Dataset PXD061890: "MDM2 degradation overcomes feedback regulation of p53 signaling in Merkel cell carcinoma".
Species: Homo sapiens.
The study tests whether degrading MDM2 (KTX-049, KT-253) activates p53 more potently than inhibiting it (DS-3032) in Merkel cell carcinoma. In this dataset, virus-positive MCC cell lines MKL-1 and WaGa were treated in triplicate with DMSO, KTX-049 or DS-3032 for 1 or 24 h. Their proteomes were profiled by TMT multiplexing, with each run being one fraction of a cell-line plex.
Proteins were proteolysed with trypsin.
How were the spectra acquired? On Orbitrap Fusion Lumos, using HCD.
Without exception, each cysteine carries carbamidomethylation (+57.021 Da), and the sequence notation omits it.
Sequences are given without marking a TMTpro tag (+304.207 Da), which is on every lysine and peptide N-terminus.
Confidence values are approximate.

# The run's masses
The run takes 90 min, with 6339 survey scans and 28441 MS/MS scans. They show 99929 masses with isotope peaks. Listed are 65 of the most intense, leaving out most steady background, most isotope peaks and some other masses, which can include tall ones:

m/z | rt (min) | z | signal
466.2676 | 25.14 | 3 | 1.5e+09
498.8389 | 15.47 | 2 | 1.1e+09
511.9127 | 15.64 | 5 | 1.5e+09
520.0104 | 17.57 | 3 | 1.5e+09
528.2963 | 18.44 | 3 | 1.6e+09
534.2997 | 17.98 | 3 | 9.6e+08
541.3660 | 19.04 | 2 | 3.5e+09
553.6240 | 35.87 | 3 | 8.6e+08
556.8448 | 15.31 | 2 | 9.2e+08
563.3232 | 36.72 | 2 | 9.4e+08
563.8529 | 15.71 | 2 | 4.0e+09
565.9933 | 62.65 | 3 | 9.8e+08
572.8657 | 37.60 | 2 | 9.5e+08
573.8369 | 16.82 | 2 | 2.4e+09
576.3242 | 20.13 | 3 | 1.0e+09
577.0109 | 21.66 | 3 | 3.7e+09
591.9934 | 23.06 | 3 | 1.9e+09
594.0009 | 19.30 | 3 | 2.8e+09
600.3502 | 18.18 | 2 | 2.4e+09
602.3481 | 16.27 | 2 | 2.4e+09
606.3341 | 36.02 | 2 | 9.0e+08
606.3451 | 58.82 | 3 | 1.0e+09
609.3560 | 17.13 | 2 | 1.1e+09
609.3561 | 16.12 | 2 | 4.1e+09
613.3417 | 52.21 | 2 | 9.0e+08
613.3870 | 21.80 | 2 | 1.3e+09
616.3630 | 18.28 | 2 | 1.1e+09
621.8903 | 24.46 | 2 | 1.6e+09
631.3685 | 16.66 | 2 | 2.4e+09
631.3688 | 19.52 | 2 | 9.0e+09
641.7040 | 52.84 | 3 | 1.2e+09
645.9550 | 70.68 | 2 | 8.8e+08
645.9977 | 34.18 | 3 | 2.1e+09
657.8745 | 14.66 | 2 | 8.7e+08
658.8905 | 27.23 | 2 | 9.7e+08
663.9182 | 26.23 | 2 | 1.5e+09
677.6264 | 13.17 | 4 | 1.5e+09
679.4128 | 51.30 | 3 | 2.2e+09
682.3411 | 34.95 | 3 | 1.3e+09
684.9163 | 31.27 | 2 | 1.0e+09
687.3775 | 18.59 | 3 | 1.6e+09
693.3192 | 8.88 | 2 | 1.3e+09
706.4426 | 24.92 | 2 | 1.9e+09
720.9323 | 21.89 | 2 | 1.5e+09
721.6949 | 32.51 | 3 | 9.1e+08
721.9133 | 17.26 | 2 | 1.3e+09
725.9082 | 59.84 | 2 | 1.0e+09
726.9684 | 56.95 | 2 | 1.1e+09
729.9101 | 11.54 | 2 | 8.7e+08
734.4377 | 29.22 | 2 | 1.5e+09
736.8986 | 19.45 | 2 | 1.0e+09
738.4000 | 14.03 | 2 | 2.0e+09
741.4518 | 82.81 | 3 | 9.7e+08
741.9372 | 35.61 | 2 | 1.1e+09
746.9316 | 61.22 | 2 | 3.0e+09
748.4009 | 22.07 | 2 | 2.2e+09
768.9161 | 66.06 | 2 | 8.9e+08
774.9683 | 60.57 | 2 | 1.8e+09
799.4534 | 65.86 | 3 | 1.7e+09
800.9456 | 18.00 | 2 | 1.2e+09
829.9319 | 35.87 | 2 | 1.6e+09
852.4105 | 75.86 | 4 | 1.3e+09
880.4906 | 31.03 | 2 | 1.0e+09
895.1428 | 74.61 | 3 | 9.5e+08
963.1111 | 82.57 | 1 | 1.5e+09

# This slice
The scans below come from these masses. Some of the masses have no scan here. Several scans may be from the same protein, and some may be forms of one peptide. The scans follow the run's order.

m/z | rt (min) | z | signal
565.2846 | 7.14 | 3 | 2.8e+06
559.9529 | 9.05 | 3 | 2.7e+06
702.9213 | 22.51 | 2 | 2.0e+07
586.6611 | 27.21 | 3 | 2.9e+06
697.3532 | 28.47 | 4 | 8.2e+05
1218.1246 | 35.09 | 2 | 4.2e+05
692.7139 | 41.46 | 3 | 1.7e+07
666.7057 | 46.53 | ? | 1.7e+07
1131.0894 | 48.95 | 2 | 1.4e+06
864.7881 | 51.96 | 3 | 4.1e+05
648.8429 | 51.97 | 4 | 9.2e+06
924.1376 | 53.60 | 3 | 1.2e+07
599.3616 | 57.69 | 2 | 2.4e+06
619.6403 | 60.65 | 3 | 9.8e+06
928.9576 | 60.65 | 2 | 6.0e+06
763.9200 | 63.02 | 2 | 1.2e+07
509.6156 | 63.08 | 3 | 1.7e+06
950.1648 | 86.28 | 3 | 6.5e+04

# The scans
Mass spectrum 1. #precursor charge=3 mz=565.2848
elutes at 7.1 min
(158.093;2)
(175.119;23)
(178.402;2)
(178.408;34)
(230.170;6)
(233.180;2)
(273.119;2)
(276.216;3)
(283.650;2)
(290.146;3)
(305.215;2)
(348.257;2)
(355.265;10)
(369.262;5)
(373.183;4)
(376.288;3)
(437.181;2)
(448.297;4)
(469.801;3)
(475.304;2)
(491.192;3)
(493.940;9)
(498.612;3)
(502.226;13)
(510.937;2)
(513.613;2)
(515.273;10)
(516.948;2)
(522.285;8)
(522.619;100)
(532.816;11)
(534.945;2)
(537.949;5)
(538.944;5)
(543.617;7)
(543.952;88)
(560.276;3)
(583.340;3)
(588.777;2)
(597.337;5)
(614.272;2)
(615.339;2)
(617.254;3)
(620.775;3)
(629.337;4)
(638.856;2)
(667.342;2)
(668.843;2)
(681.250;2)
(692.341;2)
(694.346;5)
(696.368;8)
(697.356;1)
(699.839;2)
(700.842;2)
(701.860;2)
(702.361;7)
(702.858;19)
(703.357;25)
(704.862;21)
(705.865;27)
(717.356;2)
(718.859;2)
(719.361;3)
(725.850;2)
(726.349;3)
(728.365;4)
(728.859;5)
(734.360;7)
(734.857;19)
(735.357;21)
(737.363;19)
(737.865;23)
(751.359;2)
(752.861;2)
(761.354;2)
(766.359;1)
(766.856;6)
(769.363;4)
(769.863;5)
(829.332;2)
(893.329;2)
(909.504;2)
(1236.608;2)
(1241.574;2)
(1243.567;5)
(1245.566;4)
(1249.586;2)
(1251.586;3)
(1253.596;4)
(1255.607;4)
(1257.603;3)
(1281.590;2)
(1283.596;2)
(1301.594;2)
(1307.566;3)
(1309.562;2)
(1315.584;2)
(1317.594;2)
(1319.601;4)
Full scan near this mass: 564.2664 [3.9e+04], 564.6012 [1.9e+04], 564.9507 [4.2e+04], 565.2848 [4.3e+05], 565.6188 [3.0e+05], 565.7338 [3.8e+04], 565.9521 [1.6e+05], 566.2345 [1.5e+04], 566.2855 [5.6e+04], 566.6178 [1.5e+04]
Fragment assignments: precursor-CH4SO^3 (543.952) | b6^2 iso1 (703.357) | y1 (175.119) | b6^2 (702.858) | y4-CH4SO (502.226) | b6-NH3^2 (694.346) | b1^2 (369.262) | y3-CH4SO (373.183) | b5^2 (629.337) | y5-CH4SO (617.254) | y2 (290.146) | y1-NH3 (158.093) | y7-CH4SO (893.329) | y3 (437.181) | y2-NH3 (273.119) | y5 (681.250) | whole tag (305.215) | b7-H2O^2 (751.359)
Possible identities:
* KM(+15.99)EDEM(+15.99)DR (90%)
From: Vacuolar protein sorting-associated protein 51 homolog (VPS51, Q9UID3)

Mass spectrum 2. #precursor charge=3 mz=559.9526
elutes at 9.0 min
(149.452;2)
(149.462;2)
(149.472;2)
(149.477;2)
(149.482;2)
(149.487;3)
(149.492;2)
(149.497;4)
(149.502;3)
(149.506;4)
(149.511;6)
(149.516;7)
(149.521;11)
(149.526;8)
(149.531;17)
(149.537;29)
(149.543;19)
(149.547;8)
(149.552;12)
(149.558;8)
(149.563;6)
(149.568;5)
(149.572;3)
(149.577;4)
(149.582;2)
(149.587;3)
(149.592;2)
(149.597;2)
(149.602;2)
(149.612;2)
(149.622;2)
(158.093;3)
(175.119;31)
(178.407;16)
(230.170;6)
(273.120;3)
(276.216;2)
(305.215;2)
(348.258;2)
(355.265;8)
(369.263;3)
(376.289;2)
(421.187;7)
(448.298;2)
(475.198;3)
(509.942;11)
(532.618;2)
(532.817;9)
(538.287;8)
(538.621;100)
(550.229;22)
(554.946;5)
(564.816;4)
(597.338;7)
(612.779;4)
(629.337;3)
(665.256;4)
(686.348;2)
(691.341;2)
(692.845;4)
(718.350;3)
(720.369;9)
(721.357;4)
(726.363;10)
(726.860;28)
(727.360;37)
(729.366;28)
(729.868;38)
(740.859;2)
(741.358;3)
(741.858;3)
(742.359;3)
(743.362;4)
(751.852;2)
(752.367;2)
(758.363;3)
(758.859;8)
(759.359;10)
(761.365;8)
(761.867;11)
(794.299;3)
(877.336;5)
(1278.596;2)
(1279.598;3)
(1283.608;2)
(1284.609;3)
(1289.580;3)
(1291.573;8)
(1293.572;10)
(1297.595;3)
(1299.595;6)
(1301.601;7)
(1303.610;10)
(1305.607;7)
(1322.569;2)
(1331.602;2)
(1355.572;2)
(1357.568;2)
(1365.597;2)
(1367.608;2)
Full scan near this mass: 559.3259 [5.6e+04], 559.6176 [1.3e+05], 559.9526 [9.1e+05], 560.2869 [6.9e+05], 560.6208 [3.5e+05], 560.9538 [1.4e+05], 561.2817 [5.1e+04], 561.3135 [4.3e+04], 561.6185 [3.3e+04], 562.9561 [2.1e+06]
Relative to scan 1, this peptide measures about 16.00 Da lighter. Recurring here: that scan's b1^2, b5^2 and y1. Shifted by that mass: scan 1's y3 to 421.187, y5 to 665.256.
Fragment assignments: precursor-CH4SO^3 (538.621) | y1 (175.119) | y4 (550.229) | y3 (421.187) | y7-CH4SO (877.336) | y5 (665.256) | b7-H2O^2 (743.362) | b4^2 (564.816) | y1-NH3 (158.093) | y6 (794.299) | y2-NH3 (273.120) | b5^2 (629.337) | b1^2 (369.263) | b7^2 (752.367) | whole tag (305.215) | b6-NH3^2 (686.348)
Possible identities:
* KM(+15.99)EDEMDR (90%)
From: Vacuolar protein sorting-associated protein 51 homolog (VPS51, Q9UID3)

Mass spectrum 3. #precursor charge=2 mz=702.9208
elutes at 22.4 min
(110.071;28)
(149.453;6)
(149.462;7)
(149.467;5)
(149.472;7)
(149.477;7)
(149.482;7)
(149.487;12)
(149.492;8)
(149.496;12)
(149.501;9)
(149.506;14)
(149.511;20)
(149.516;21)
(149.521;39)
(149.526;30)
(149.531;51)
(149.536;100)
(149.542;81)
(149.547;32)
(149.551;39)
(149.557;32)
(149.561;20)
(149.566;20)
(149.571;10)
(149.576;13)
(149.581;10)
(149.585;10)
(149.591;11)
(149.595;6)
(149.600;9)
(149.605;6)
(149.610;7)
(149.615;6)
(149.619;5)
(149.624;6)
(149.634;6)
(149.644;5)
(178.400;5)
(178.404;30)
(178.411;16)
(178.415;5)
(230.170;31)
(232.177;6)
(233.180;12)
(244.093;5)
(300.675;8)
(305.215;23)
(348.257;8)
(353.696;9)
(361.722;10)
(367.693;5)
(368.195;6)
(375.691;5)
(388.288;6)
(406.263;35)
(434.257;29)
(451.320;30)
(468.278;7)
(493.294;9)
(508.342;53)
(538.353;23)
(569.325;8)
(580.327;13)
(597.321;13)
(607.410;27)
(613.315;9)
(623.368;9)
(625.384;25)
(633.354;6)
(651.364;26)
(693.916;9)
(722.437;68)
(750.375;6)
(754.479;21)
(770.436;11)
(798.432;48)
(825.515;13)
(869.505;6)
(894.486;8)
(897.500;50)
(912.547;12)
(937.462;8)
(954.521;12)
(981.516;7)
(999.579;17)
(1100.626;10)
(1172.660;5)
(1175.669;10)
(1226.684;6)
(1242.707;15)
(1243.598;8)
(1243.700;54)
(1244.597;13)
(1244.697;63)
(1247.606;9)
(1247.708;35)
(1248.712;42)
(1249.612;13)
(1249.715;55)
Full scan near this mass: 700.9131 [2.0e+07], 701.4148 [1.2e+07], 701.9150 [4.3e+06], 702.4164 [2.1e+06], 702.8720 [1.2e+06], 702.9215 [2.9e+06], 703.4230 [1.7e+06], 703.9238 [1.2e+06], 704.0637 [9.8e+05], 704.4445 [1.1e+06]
Fragment assignments: y2 (508.342) | b6 (897.500) | b5 (798.432) | b1 (406.263) | y1 (451.320) | y3 (607.410) | b4 (651.364) | whole tag (305.215) | y4 (754.479) | y7 (999.579) | y5 (825.515) | b3 (580.327) | b7 (954.521) | y6 (912.547) | a5 (770.436) | precursor-H2O^2 (693.916) | a4 (623.368) | b2 (493.294) | b4-H2O (633.354) | a6 (869.505)
Possible identities:
* TSSAFVGK (99%)
From: 26S proteasome non-ATPase regulatory subunit 1 (PSMD1, Q99460)

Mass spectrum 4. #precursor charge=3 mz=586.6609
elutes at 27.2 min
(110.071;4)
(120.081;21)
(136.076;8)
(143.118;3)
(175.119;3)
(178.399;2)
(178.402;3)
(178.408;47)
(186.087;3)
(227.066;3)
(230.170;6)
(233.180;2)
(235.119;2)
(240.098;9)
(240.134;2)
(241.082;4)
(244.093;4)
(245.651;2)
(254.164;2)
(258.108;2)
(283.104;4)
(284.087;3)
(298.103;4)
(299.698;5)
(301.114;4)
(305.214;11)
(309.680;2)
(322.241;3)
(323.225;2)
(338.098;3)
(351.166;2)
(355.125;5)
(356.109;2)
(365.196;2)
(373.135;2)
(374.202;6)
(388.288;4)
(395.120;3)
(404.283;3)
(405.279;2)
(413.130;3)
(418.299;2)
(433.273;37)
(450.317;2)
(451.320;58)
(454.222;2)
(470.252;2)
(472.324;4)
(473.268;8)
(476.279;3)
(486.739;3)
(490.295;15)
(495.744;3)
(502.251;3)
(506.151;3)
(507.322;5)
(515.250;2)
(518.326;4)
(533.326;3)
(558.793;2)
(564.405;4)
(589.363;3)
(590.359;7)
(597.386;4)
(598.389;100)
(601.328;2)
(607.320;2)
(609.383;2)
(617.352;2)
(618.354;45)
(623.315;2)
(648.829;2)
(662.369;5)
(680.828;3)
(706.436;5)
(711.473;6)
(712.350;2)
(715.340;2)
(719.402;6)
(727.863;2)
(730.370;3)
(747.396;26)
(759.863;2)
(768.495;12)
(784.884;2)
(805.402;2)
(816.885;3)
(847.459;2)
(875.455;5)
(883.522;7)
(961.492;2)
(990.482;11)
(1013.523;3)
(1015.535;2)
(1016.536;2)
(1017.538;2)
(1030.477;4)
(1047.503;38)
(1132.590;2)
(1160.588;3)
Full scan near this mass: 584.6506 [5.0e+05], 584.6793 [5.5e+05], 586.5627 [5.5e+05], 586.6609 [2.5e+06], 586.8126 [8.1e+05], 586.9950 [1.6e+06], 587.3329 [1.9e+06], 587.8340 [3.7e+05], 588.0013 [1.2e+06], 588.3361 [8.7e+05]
Fragment assignments: y2 (598.389) | y1 (451.320) | b3 (618.354) | b7 (1047.503) | b1 (433.273) | b4 (747.396) | immonium F (120.081) | b2 (490.295) | y4 (768.495) | whole tag (305.214) | b6 (990.482) | int(QE-H2O) (240.098) | b2-NH3 (473.268) | y5 (883.522) | a3 (590.359) | a4 (719.402) | y3 (711.473) | b5 (875.455) | int(EQD-H2O) (355.125) | y2^2 (299.698) | b7-NH3 (1030.477) | int(QD) (244.093) | int(QDG) (301.114) | b4-NH3 (730.370) | b8 (1160.588) | int(GQ) (186.087) | a1 (405.279) | a8 (1132.590) | int(QE) (258.108) | a5 (847.459) | b3-NH3 (601.328) | int(EQD) (373.135)
Possible identities:
* QGQEQDGIFK (99%)
From: NBAS subunit of NRZ tethering complex (NBAS, A2RRP1)

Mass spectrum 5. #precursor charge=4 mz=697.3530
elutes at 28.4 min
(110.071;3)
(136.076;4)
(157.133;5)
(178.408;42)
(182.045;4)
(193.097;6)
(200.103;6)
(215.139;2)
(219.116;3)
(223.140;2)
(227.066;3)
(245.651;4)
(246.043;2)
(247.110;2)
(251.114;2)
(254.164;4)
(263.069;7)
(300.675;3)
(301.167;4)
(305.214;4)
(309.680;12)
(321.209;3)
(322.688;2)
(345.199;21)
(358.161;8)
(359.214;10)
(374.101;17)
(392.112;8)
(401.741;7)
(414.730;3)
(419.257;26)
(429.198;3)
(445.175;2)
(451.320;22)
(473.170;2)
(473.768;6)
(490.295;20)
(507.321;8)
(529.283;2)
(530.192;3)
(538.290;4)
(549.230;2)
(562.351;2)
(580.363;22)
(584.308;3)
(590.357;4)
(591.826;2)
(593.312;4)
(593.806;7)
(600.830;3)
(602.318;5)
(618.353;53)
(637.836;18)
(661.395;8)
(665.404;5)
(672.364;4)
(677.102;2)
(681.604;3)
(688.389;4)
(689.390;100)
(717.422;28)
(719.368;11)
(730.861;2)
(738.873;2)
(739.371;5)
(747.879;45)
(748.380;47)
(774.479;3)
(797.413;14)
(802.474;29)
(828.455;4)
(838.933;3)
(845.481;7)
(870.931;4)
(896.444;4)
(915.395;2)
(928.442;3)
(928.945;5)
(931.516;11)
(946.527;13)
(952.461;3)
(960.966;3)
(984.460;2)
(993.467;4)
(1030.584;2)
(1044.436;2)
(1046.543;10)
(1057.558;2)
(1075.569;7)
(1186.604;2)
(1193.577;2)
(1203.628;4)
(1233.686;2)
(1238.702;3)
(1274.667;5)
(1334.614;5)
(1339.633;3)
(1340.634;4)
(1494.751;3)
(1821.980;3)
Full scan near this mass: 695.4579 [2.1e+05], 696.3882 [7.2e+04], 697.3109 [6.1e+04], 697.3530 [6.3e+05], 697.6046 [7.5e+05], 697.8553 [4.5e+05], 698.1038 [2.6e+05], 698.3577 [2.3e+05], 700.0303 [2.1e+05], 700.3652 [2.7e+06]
Fragment assignments: b4 (689.390) | b3 (618.353) | y10^2 iso1 (748.380) | y10^2 (747.879) | b5 (802.474) | y3 (717.422) | b1 (419.257) | y1 (451.320) | y2 (580.363) | b2 (490.295) | y8^2 (637.836) | int(EDM(+15.99)-H2O) (374.101) | y11^2 (797.413) | y5 (946.527) | y9^2 (719.368) | b6 (931.516) | y3^2 (359.214) | b7 (1046.543) | int(EDM(+15.99)) (392.112) | a4 (661.395) | int(IED) (358.161) | int(DM(+15.99)) (263.069) | y7-NH3^2 (593.806) | y4 (845.481) | y6 (1075.569) | y5^2 (473.768) | int(AQ) (200.103) | y13^2 iso1 (928.945) | y8 (1274.667) | y7^2 (602.318) | y10-NH3^2 (739.371) | y6^2 (538.290) | b4-NH3 (672.364) | whole tag (305.214) | y7 (1203.628) | immonium Y (136.076) | y4-NH3 (828.455) | y13-CH4SO^2 (896.444) | y7-H2O^2 (593.312) | a3 (590.357) | y12^2 (870.931) | y4-NH3^2 (414.730) | int(M(+15.99)V-CO) (219.116) | y12-CH4SO^2 (838.933) | y13^2 (928.442) | immonium H (110.071) | int(AIED) (429.198) | y10 (1494.751) | a5 (774.479) | y7-NH3 (1186.604) | b8 (1193.577) | y2-H2O (562.351) | y10-H2O^2 (738.873) | y6-H2O (1057.558) | y6-H2O^2 (529.283) | y14-NH3^2 (984.460) | int(M(+15.99)V) (247.110)
Possible identities:
* NAQAIEDM(+15.99)VGYAQETQHEK (99%)
From: 26S proteasome non-ATPase regulatory subunit 1 (PSMD1, Q99460)

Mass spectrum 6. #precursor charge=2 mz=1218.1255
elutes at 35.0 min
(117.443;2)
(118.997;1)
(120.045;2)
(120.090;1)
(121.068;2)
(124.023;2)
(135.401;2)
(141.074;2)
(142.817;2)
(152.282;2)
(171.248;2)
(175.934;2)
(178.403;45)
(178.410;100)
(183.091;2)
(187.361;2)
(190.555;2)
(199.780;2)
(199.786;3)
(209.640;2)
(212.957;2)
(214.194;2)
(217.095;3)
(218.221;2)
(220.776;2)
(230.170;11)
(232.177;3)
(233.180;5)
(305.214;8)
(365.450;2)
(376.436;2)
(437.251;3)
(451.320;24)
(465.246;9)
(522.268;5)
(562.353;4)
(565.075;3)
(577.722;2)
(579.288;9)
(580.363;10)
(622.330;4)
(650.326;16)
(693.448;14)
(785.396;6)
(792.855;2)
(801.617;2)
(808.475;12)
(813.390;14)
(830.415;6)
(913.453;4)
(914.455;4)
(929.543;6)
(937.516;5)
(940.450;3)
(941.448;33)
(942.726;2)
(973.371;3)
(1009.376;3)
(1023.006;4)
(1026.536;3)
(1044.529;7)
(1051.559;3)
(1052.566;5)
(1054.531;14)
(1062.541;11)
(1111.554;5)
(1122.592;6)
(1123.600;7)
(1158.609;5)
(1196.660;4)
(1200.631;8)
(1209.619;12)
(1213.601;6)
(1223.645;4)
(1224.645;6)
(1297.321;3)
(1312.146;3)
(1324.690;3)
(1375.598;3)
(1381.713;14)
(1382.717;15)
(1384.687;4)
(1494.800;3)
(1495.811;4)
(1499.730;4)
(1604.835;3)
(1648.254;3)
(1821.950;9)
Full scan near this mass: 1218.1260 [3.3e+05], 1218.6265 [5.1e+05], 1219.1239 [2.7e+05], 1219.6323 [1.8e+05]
Fragment assignments: b6 (941.448) | y1 (451.320) | b4 (650.326) | y10 iso1 (1382.717) | b5 (813.390) | b7 (1054.531) | y10 (1381.713) | y3 (693.448) | y4 (808.475) | precursor-NH3^2 (1209.619) | y2 (580.363) | b3 (579.288) | b1 (465.246) | whole tag (305.214) | y7 iso1 (1123.600) | a5 (785.396) | y7 (1122.592) | y5 (937.516) | b8 (1111.554) | b2 (522.268) | a4 (622.330) | b11 (1384.687) | a6 iso1 (914.455) | a6 (913.453) | y8 (1223.645) | y2-H2O (562.353) | y11 iso1 (1495.811) | y6 (1051.559) | a1 (437.251) | y11 (1494.800) | a7 (1026.536) | y9 (1324.690) | y12-H2O (1604.835)
Possible identities:
* CGGAYQIGTTANEDLEK (99%)
From: NBAS subunit of NRZ tethering complex (NBAS, A2RRP1)

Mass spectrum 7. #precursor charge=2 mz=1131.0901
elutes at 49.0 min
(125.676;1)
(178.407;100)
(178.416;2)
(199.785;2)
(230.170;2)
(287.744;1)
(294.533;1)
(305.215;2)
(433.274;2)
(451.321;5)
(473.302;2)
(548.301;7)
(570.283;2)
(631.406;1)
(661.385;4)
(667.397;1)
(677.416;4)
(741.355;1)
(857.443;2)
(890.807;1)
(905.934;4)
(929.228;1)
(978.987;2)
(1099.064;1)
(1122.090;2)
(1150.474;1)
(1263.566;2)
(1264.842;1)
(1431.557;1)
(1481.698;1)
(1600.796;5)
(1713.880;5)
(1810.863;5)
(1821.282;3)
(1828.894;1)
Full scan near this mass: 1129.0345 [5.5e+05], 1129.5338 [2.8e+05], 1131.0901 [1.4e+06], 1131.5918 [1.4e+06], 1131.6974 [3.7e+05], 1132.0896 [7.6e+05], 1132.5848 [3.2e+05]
Fragment assignments: b2 (548.301) | y1 (451.321) | y12 (1600.796) | b14 (1810.863) | y13 (1713.880) | b3 (661.385) | whole tag (305.215) | y13^2 (857.443) | precursor-H2O^2 (1122.090) | b1 (433.274) | y14 (1828.894) | b11 (1481.698) | y3 (667.397)
Possible identities:
* QDLPNAMNAAEITDK plus a sodium ion in place of a proton (+21.982 Da), site not determined (40%)
From: ADP-ribosylation factor 1 (ARF1, P84077) (or a close relative), if the peptide is right

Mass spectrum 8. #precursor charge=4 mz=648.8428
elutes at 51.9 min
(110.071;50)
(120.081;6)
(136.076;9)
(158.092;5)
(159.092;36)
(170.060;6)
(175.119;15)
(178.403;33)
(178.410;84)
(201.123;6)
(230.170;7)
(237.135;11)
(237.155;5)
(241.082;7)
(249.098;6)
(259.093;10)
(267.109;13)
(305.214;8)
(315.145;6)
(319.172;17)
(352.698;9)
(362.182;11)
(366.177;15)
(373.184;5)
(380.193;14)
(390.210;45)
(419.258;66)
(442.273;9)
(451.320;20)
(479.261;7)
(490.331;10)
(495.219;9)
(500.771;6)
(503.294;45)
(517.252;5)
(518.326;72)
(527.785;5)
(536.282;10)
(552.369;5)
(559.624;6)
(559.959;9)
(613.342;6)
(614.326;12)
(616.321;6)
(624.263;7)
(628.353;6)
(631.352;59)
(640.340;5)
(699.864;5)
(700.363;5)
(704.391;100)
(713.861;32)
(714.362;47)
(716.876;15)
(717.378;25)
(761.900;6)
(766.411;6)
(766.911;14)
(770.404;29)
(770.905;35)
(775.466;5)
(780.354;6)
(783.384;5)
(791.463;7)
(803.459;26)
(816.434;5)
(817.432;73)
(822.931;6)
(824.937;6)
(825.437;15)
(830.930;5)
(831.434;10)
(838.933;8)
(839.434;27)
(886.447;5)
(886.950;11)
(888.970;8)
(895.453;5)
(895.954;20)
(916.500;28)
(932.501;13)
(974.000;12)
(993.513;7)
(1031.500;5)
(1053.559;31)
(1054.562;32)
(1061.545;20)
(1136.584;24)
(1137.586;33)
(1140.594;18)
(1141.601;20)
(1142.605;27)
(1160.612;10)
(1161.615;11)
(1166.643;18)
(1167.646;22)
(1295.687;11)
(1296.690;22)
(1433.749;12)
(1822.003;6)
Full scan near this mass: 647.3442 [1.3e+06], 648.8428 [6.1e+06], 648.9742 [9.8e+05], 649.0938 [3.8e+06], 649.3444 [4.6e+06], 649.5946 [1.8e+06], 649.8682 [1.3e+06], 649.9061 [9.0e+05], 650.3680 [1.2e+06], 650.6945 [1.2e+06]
Fragment assignments: b4 (704.391) | y7 (817.432) | b2 (518.326) | b1 (419.258) | y6 (631.352) | immonium H (110.071) | b10^2 iso1 (714.362) | y5 (503.294) | y4 (390.210) | immonium W (159.092) | b11^2 iso1 (770.905) | b17^2 (1137.586) | b10^2 (713.861) | y9 iso1 (1054.562) | y9 (1053.559) | b11^2 (770.404) | y8 (916.500) | b8-H2O (1142.605) | b5 (803.459) | y12^2 iso1 (717.378) | y10 iso1 (1167.646) | b7 (1061.545) | y10 (1166.643) | y3 (319.172) | y1 (175.119) | y12^2 (716.876) | int(EVH) (366.177) | int(HEL) (380.193) | int(HE) (267.109) | b6 (932.501) | y6-NH3 (614.326) | int(VH) (237.135) | y11 (1295.687) | int(HEL-H2O) (362.182) | b8 iso1 (1161.615) | a2 (490.331) | int(EE) (259.093) | y14^2 iso1 (831.434) | b8 (1160.612) | int(EEVH) (495.219) | b12^3 iso1 (559.959) | b12^2 (838.933) | whole tag (305.214) | int(VHEL) (479.261) | int(EE-H2O) (241.082) | int(HE-H2O) (249.098) | y6-H2O (613.342) | y13^2 (766.411) | int(WQ) (315.145) | b12^3 (559.624) | a5 (775.466) | y14^2 (830.930) | b9-H2O^2 (640.340) | y4-NH3 (373.184) | y1-NH3 (158.092) | y15^2 (895.453) | y15-H2O^2 (886.447) | int(HELH) (517.252)
Possible identities:
* NVEGVEEVHELHVWQLAGSR (99%)
From: Proton-coupled zinc antiporter SLC30A1 (SLC30A1, Q9Y6M5)

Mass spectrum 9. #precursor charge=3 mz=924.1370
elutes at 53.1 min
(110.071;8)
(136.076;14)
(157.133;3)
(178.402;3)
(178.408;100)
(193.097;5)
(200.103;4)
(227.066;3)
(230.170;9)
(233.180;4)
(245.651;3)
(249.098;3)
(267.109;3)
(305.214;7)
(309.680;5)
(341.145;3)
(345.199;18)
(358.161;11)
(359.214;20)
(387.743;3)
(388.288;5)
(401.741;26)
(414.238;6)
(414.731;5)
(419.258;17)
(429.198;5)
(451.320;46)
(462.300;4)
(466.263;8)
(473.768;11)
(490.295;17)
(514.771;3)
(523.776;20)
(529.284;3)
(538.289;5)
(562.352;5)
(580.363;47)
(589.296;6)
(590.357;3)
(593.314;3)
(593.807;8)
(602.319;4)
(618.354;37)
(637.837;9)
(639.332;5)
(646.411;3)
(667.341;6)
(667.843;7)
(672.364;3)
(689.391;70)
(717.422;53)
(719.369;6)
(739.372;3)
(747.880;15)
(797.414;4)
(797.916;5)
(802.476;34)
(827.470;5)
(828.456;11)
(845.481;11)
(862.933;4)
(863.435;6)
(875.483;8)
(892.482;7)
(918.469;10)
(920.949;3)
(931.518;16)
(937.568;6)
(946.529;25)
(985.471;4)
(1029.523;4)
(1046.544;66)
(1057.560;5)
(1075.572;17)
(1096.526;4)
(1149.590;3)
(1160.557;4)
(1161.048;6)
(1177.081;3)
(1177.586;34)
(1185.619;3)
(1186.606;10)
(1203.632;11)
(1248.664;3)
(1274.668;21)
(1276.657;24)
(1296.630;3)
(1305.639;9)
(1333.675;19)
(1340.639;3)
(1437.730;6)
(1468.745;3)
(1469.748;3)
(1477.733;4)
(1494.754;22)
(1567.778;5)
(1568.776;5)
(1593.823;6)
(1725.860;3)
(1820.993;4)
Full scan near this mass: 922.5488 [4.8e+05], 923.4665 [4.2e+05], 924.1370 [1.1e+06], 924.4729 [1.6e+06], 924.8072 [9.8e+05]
Compared with scan 5, this peptide measures about 15.99 Da lighter. The peaks in common include that scan's y7, y7^2, y8, y8^2, y9^2, y10, y10^2 and y11^2. Moved by the same mass, divided by the ion's charge: scan 5's b8 to 1177.586, y12^2 to 862.933.
Fragment assignments: b4 (689.391) | b7 (1046.544) | y3 (717.422) | y2 (580.363) | y1 (451.320) | b3 (618.354) | b5 (802.476) | b8 (1177.586) | y5 (946.529) | b9 (1276.657) | y10 (1494.754) | y8 (1274.668) | y3^2 (359.214) | b10 (1333.675) | b1 (419.258) | b2 (490.295) | y6 (1075.572) | b6 (931.518) | y10^2 (747.880) | immonium Y (136.076) | y4-NH3 (828.456) | int(IED) (358.161) | y4 (845.481) | y5^2 (473.768) | y7 (1203.632) | precursor-NH3^3 (918.469) | y7-NH3 (1186.606) | y8^2 (637.837) | immonium H (110.071) | y7-NH3^2 (593.807) | whole tag (305.214) | y9 (1437.730) | y12^2 iso1 (863.435) | y11 (1593.823) | y9^2 (719.369) | y4-H2O^2 (414.238) | b12 iso1 (1568.776) | y6-H2O (1057.560) | int(AIED) (429.198) | y2-H2O (562.352) | y6^2 (538.289) | y4-NH3^2 (414.731) | y4-H2O (827.470) | b12 (1567.778) | y11^2 iso1 (797.916) | y7^2 (602.319) | y10-NH3 (1477.733) | y11^2 (797.414) | b18^2 (1160.557) | a2 (462.300) | b7-NH3 (1029.523) | int(AQ) (200.103) | y12^2 (862.933) | y7-H2O^2 (593.314) | int(HE-H2O) (249.098) | y7-H2O (1185.619) | y6-H2O^2 (529.284) | y10-NH3^2 (739.372) | a3 (590.357) | a8 (1149.590) | b4-NH3 (672.364) | int(HE) (267.109) | a9 (1248.664)
Possible identities:
* NAQAIEDMVGYAQETQHEK (99%)
From: 26S proteasome non-ATPase regulatory subunit 1 (PSMD1, Q99460)

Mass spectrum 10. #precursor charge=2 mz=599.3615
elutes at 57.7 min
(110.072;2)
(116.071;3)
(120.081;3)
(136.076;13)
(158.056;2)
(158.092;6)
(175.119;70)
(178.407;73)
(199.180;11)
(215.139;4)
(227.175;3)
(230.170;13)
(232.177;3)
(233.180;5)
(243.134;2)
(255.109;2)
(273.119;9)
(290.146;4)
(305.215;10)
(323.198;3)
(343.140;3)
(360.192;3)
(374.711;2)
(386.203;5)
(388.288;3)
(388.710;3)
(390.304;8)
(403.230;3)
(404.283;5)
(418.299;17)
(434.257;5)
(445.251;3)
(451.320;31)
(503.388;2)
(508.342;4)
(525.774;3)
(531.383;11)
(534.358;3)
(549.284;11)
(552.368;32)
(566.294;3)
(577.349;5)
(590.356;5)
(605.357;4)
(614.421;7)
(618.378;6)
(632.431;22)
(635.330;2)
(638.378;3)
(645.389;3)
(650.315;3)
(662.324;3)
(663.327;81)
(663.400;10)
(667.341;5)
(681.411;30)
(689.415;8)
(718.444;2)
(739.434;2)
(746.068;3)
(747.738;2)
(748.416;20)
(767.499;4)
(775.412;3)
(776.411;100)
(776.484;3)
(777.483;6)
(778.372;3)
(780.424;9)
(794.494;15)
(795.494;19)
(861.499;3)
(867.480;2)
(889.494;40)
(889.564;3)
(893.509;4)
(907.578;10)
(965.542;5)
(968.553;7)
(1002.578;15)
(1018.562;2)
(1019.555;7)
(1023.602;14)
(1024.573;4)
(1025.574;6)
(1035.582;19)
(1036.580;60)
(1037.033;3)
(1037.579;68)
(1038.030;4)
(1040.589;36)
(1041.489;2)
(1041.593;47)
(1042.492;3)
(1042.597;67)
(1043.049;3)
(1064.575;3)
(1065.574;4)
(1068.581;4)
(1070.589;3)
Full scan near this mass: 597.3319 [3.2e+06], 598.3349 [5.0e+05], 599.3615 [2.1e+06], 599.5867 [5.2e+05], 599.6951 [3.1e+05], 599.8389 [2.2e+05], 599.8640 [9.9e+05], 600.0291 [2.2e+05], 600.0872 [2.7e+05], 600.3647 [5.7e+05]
Fragment assignments: y1 (175.119) | b3 (632.431) | b4 (795.494) | b1 (418.299) | b6 (1023.602) | immonium Y (136.076) | b2 (531.383) | whole tag (305.215) | y6 (780.424) | y2-NH3 (273.119) | a1 (390.304) | b3-H2O (614.421) | b4-H2O (777.483) | y1-NH3 (158.092) | y3-NH3 (386.203) | precursor-H2O^2 (590.356) | y5 (667.341) | y2 (290.146) | a4 (767.499) | y3 (403.230) | y5-NH3 (650.315) | y4 (566.294) | a2 (503.388)
Possible identities:
* LLTYLDR (99%)
From: NBAS subunit of NRZ tethering complex (NBAS, A2RRP1)
Another precursor seems to contribute: EDNIILIETK, 3+, precursor 599.36. Ions: y1 (451.320) | b2 (549.284) | y2 (552.368) | b3 (663.327) | y3 (681.411) | b4 (776.411) | y4 (794.494) | b5 (889.494) | y5 (907.578) | b6 (1002.578)

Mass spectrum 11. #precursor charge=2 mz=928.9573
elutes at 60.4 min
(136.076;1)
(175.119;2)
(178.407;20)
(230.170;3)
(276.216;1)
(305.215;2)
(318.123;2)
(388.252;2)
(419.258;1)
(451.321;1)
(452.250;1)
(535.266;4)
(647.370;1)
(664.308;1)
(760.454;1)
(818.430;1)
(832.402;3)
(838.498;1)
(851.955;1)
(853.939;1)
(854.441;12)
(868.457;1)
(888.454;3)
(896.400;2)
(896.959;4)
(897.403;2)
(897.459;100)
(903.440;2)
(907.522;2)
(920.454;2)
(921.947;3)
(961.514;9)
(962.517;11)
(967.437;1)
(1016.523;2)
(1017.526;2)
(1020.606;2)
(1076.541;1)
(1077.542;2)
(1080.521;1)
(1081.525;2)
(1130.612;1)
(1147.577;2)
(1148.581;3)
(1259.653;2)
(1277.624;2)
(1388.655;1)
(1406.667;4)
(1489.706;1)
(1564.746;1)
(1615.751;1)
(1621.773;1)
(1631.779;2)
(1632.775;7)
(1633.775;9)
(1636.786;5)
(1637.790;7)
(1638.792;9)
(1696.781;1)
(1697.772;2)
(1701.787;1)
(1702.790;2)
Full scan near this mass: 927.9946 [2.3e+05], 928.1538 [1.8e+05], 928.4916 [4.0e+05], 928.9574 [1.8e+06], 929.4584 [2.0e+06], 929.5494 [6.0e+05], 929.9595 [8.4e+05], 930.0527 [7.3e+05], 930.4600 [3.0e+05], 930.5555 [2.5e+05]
Fragment assignments: y8 (961.514) | y4 (535.266) | precursor-CH4SO^2 (896.959) | b5-CH4SO (832.402) | y1 (175.119) | y2-NH3 (318.123) | b6-CH4SO (903.440) | b7-CH4SO (1016.523) | whole tag (305.215) | y10 (1147.577) | b5 iso1 (897.403) | b5 (896.400) | b7 iso1 (1081.525) | b6 (967.437) | y5 (664.308) | b7 (1080.521) | b1 (452.250) | y9 (1076.541)
Possible identities:
* M(+15.99)EEADALIESLCR (90%)
From: 26S proteasome non-ATPase regulatory subunit 1 (PSMD1, Q99460)

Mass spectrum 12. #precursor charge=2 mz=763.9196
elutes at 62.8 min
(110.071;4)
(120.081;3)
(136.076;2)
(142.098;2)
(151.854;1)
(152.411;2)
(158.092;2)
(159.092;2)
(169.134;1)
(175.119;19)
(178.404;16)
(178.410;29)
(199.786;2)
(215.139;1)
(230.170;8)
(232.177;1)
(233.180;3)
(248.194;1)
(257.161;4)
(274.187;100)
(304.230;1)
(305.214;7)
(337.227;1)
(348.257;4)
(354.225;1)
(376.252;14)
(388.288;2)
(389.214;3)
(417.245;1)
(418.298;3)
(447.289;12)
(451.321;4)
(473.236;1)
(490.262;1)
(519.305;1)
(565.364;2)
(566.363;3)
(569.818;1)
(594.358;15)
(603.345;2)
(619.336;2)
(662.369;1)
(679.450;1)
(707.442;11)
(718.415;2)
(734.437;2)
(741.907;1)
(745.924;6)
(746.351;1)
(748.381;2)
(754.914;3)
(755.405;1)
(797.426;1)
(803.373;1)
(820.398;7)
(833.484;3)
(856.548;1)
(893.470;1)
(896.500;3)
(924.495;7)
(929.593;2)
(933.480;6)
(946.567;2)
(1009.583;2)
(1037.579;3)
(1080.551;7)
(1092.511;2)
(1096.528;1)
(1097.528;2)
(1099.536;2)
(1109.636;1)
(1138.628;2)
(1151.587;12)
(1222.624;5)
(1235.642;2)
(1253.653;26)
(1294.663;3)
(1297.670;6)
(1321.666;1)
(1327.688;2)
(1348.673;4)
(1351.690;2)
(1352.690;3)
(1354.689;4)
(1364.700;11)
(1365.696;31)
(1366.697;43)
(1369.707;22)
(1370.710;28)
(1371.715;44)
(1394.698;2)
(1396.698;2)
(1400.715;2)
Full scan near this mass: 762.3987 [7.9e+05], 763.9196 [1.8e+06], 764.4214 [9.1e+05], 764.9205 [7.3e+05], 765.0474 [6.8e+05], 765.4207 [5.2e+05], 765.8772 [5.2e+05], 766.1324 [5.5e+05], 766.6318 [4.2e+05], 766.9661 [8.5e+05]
Fragment assignments: y2 (274.187) | b9 (1253.653) | y1 (175.119) | b3 (594.358) | b1 (376.252) | y10 (1151.587) | b2 (447.289) | b4 (707.442) | y7 (820.398) | b6 (924.495) | y9 (1080.551) | whole tag (305.214) | y8 (933.480) | y2-NH3 (257.161) | a1 (348.257) | immonium F (120.081) | a3 (566.363) | y3 (389.214) | b7 (1037.579) | a6 (896.500) | precursor-H2O^2 (754.914) | b8 (1138.628) | y1-NH3 (158.092) | y5 (603.345) | b9-H2O (1235.642) | a7 (1009.583) | y4 (490.262) | precursor-NH3^2 (755.405) | y7-NH3 (803.373) | a4 (679.450) | int(LT) (215.139) | y6-NH3 (746.351) | y4-NH3 (473.236)
Possible identities:
* AAFLGCLTDVR (99%)
From: Vacuolar protein sorting-associated protein 51 homolog (VPS51, Q9UID3)

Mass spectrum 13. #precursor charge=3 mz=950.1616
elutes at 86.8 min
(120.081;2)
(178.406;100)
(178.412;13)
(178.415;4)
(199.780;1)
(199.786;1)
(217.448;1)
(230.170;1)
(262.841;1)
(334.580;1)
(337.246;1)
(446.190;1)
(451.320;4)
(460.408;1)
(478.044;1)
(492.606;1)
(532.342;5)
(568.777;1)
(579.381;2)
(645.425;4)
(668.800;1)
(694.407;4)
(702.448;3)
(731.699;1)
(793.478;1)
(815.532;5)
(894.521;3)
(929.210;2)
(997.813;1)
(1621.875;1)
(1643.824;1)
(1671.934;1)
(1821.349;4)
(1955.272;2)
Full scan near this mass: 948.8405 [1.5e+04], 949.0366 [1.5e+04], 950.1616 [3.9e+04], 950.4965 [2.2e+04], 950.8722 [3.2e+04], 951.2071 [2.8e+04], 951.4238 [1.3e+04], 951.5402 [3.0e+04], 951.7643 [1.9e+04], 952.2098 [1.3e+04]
Fragment assignments: b3 (532.342) | b6 (815.532) | y3 (694.407) | b4 (645.425) | y1 (451.320) | y5 (894.521) | b5 (702.448) | immonium F (120.081) | y2 (579.381) | y4 (793.478)
Possible identities:
* GAVIGIDDEDDSTFTITVDQK isolated at M+1 (90%)
From: Oxysterol-binding protein-related protein 9 (OSBPL9, Q96SU4)

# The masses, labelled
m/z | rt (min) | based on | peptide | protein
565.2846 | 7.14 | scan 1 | KM(+15.99)EDEM(+15.99)DR | VPS51
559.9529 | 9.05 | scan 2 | KM(+15.99)EDEMDR | VPS51
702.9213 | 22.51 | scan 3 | TSSAFVGK | PSMD1
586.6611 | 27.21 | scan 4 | QGQEQDGIFK | NBAS
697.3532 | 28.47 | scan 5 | NAQAIEDM(+15.99)VGYAQETQHEK | PSMD1
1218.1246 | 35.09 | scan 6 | CGGAYQIGTTANEDLEK | NBAS
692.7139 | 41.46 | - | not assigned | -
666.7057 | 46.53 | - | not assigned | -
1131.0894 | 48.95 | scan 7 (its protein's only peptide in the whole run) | QDLPNAMNAAEITDK, carrying a sodium ion in place of a proton (+21.982 Da) at an undetermined site (only a guess) | ARF1 (or a close relative), if the peptide is right (rests on one peptide)
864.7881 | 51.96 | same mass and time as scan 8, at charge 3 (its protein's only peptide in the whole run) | NVEGVEEVHELHVWQLAGSR | SLC30A1 (rests on one peptide)
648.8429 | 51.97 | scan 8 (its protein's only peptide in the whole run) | NVEGVEEVHELHVWQLAGSR | SLC30A1 (rests on one peptide)
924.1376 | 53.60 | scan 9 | NAQAIEDMVGYAQETQHEK | PSMD1
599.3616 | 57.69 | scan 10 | LLTYLDR | NBAS
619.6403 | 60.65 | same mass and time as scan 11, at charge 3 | M(+15.99)EEADALIESLCR | PSMD1
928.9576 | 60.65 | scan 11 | M(+15.99)EEADALIESLCR | PSMD1
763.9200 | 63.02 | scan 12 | AAFLGCLTDVR | VPS51
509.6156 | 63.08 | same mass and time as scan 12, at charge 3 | AAFLGCLTDVR | VPS51
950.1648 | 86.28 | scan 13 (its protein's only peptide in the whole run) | GAVIGIDDEDDSTFTITVDQK isolated at M+1 | OSBPL9 (rests on one peptide)

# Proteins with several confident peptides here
- Scans 1, 2 and 12: 2 peptides of Vacuolar protein sorting-associated protein 51 homolog (VPS51, Q9UID3). These scans cover residues 131-138 and 416-426 of its 782 residues.
- Scans 3, 5, 9 and 11: 3 peptides of 26S proteasome non-ATPase regulatory subunit 1 (PSMD1, Q99460). These scans cover residues 303-310, 525-543 and 560-572 of its 953 residues.
- Scans 4, 6 and 10: 3 peptides of NBAS subunit of NRZ tethering complex (NBAS, A2RRP1). These scans cover residues 314-323, 688-694 and 1453-1469 of its 2371 residues.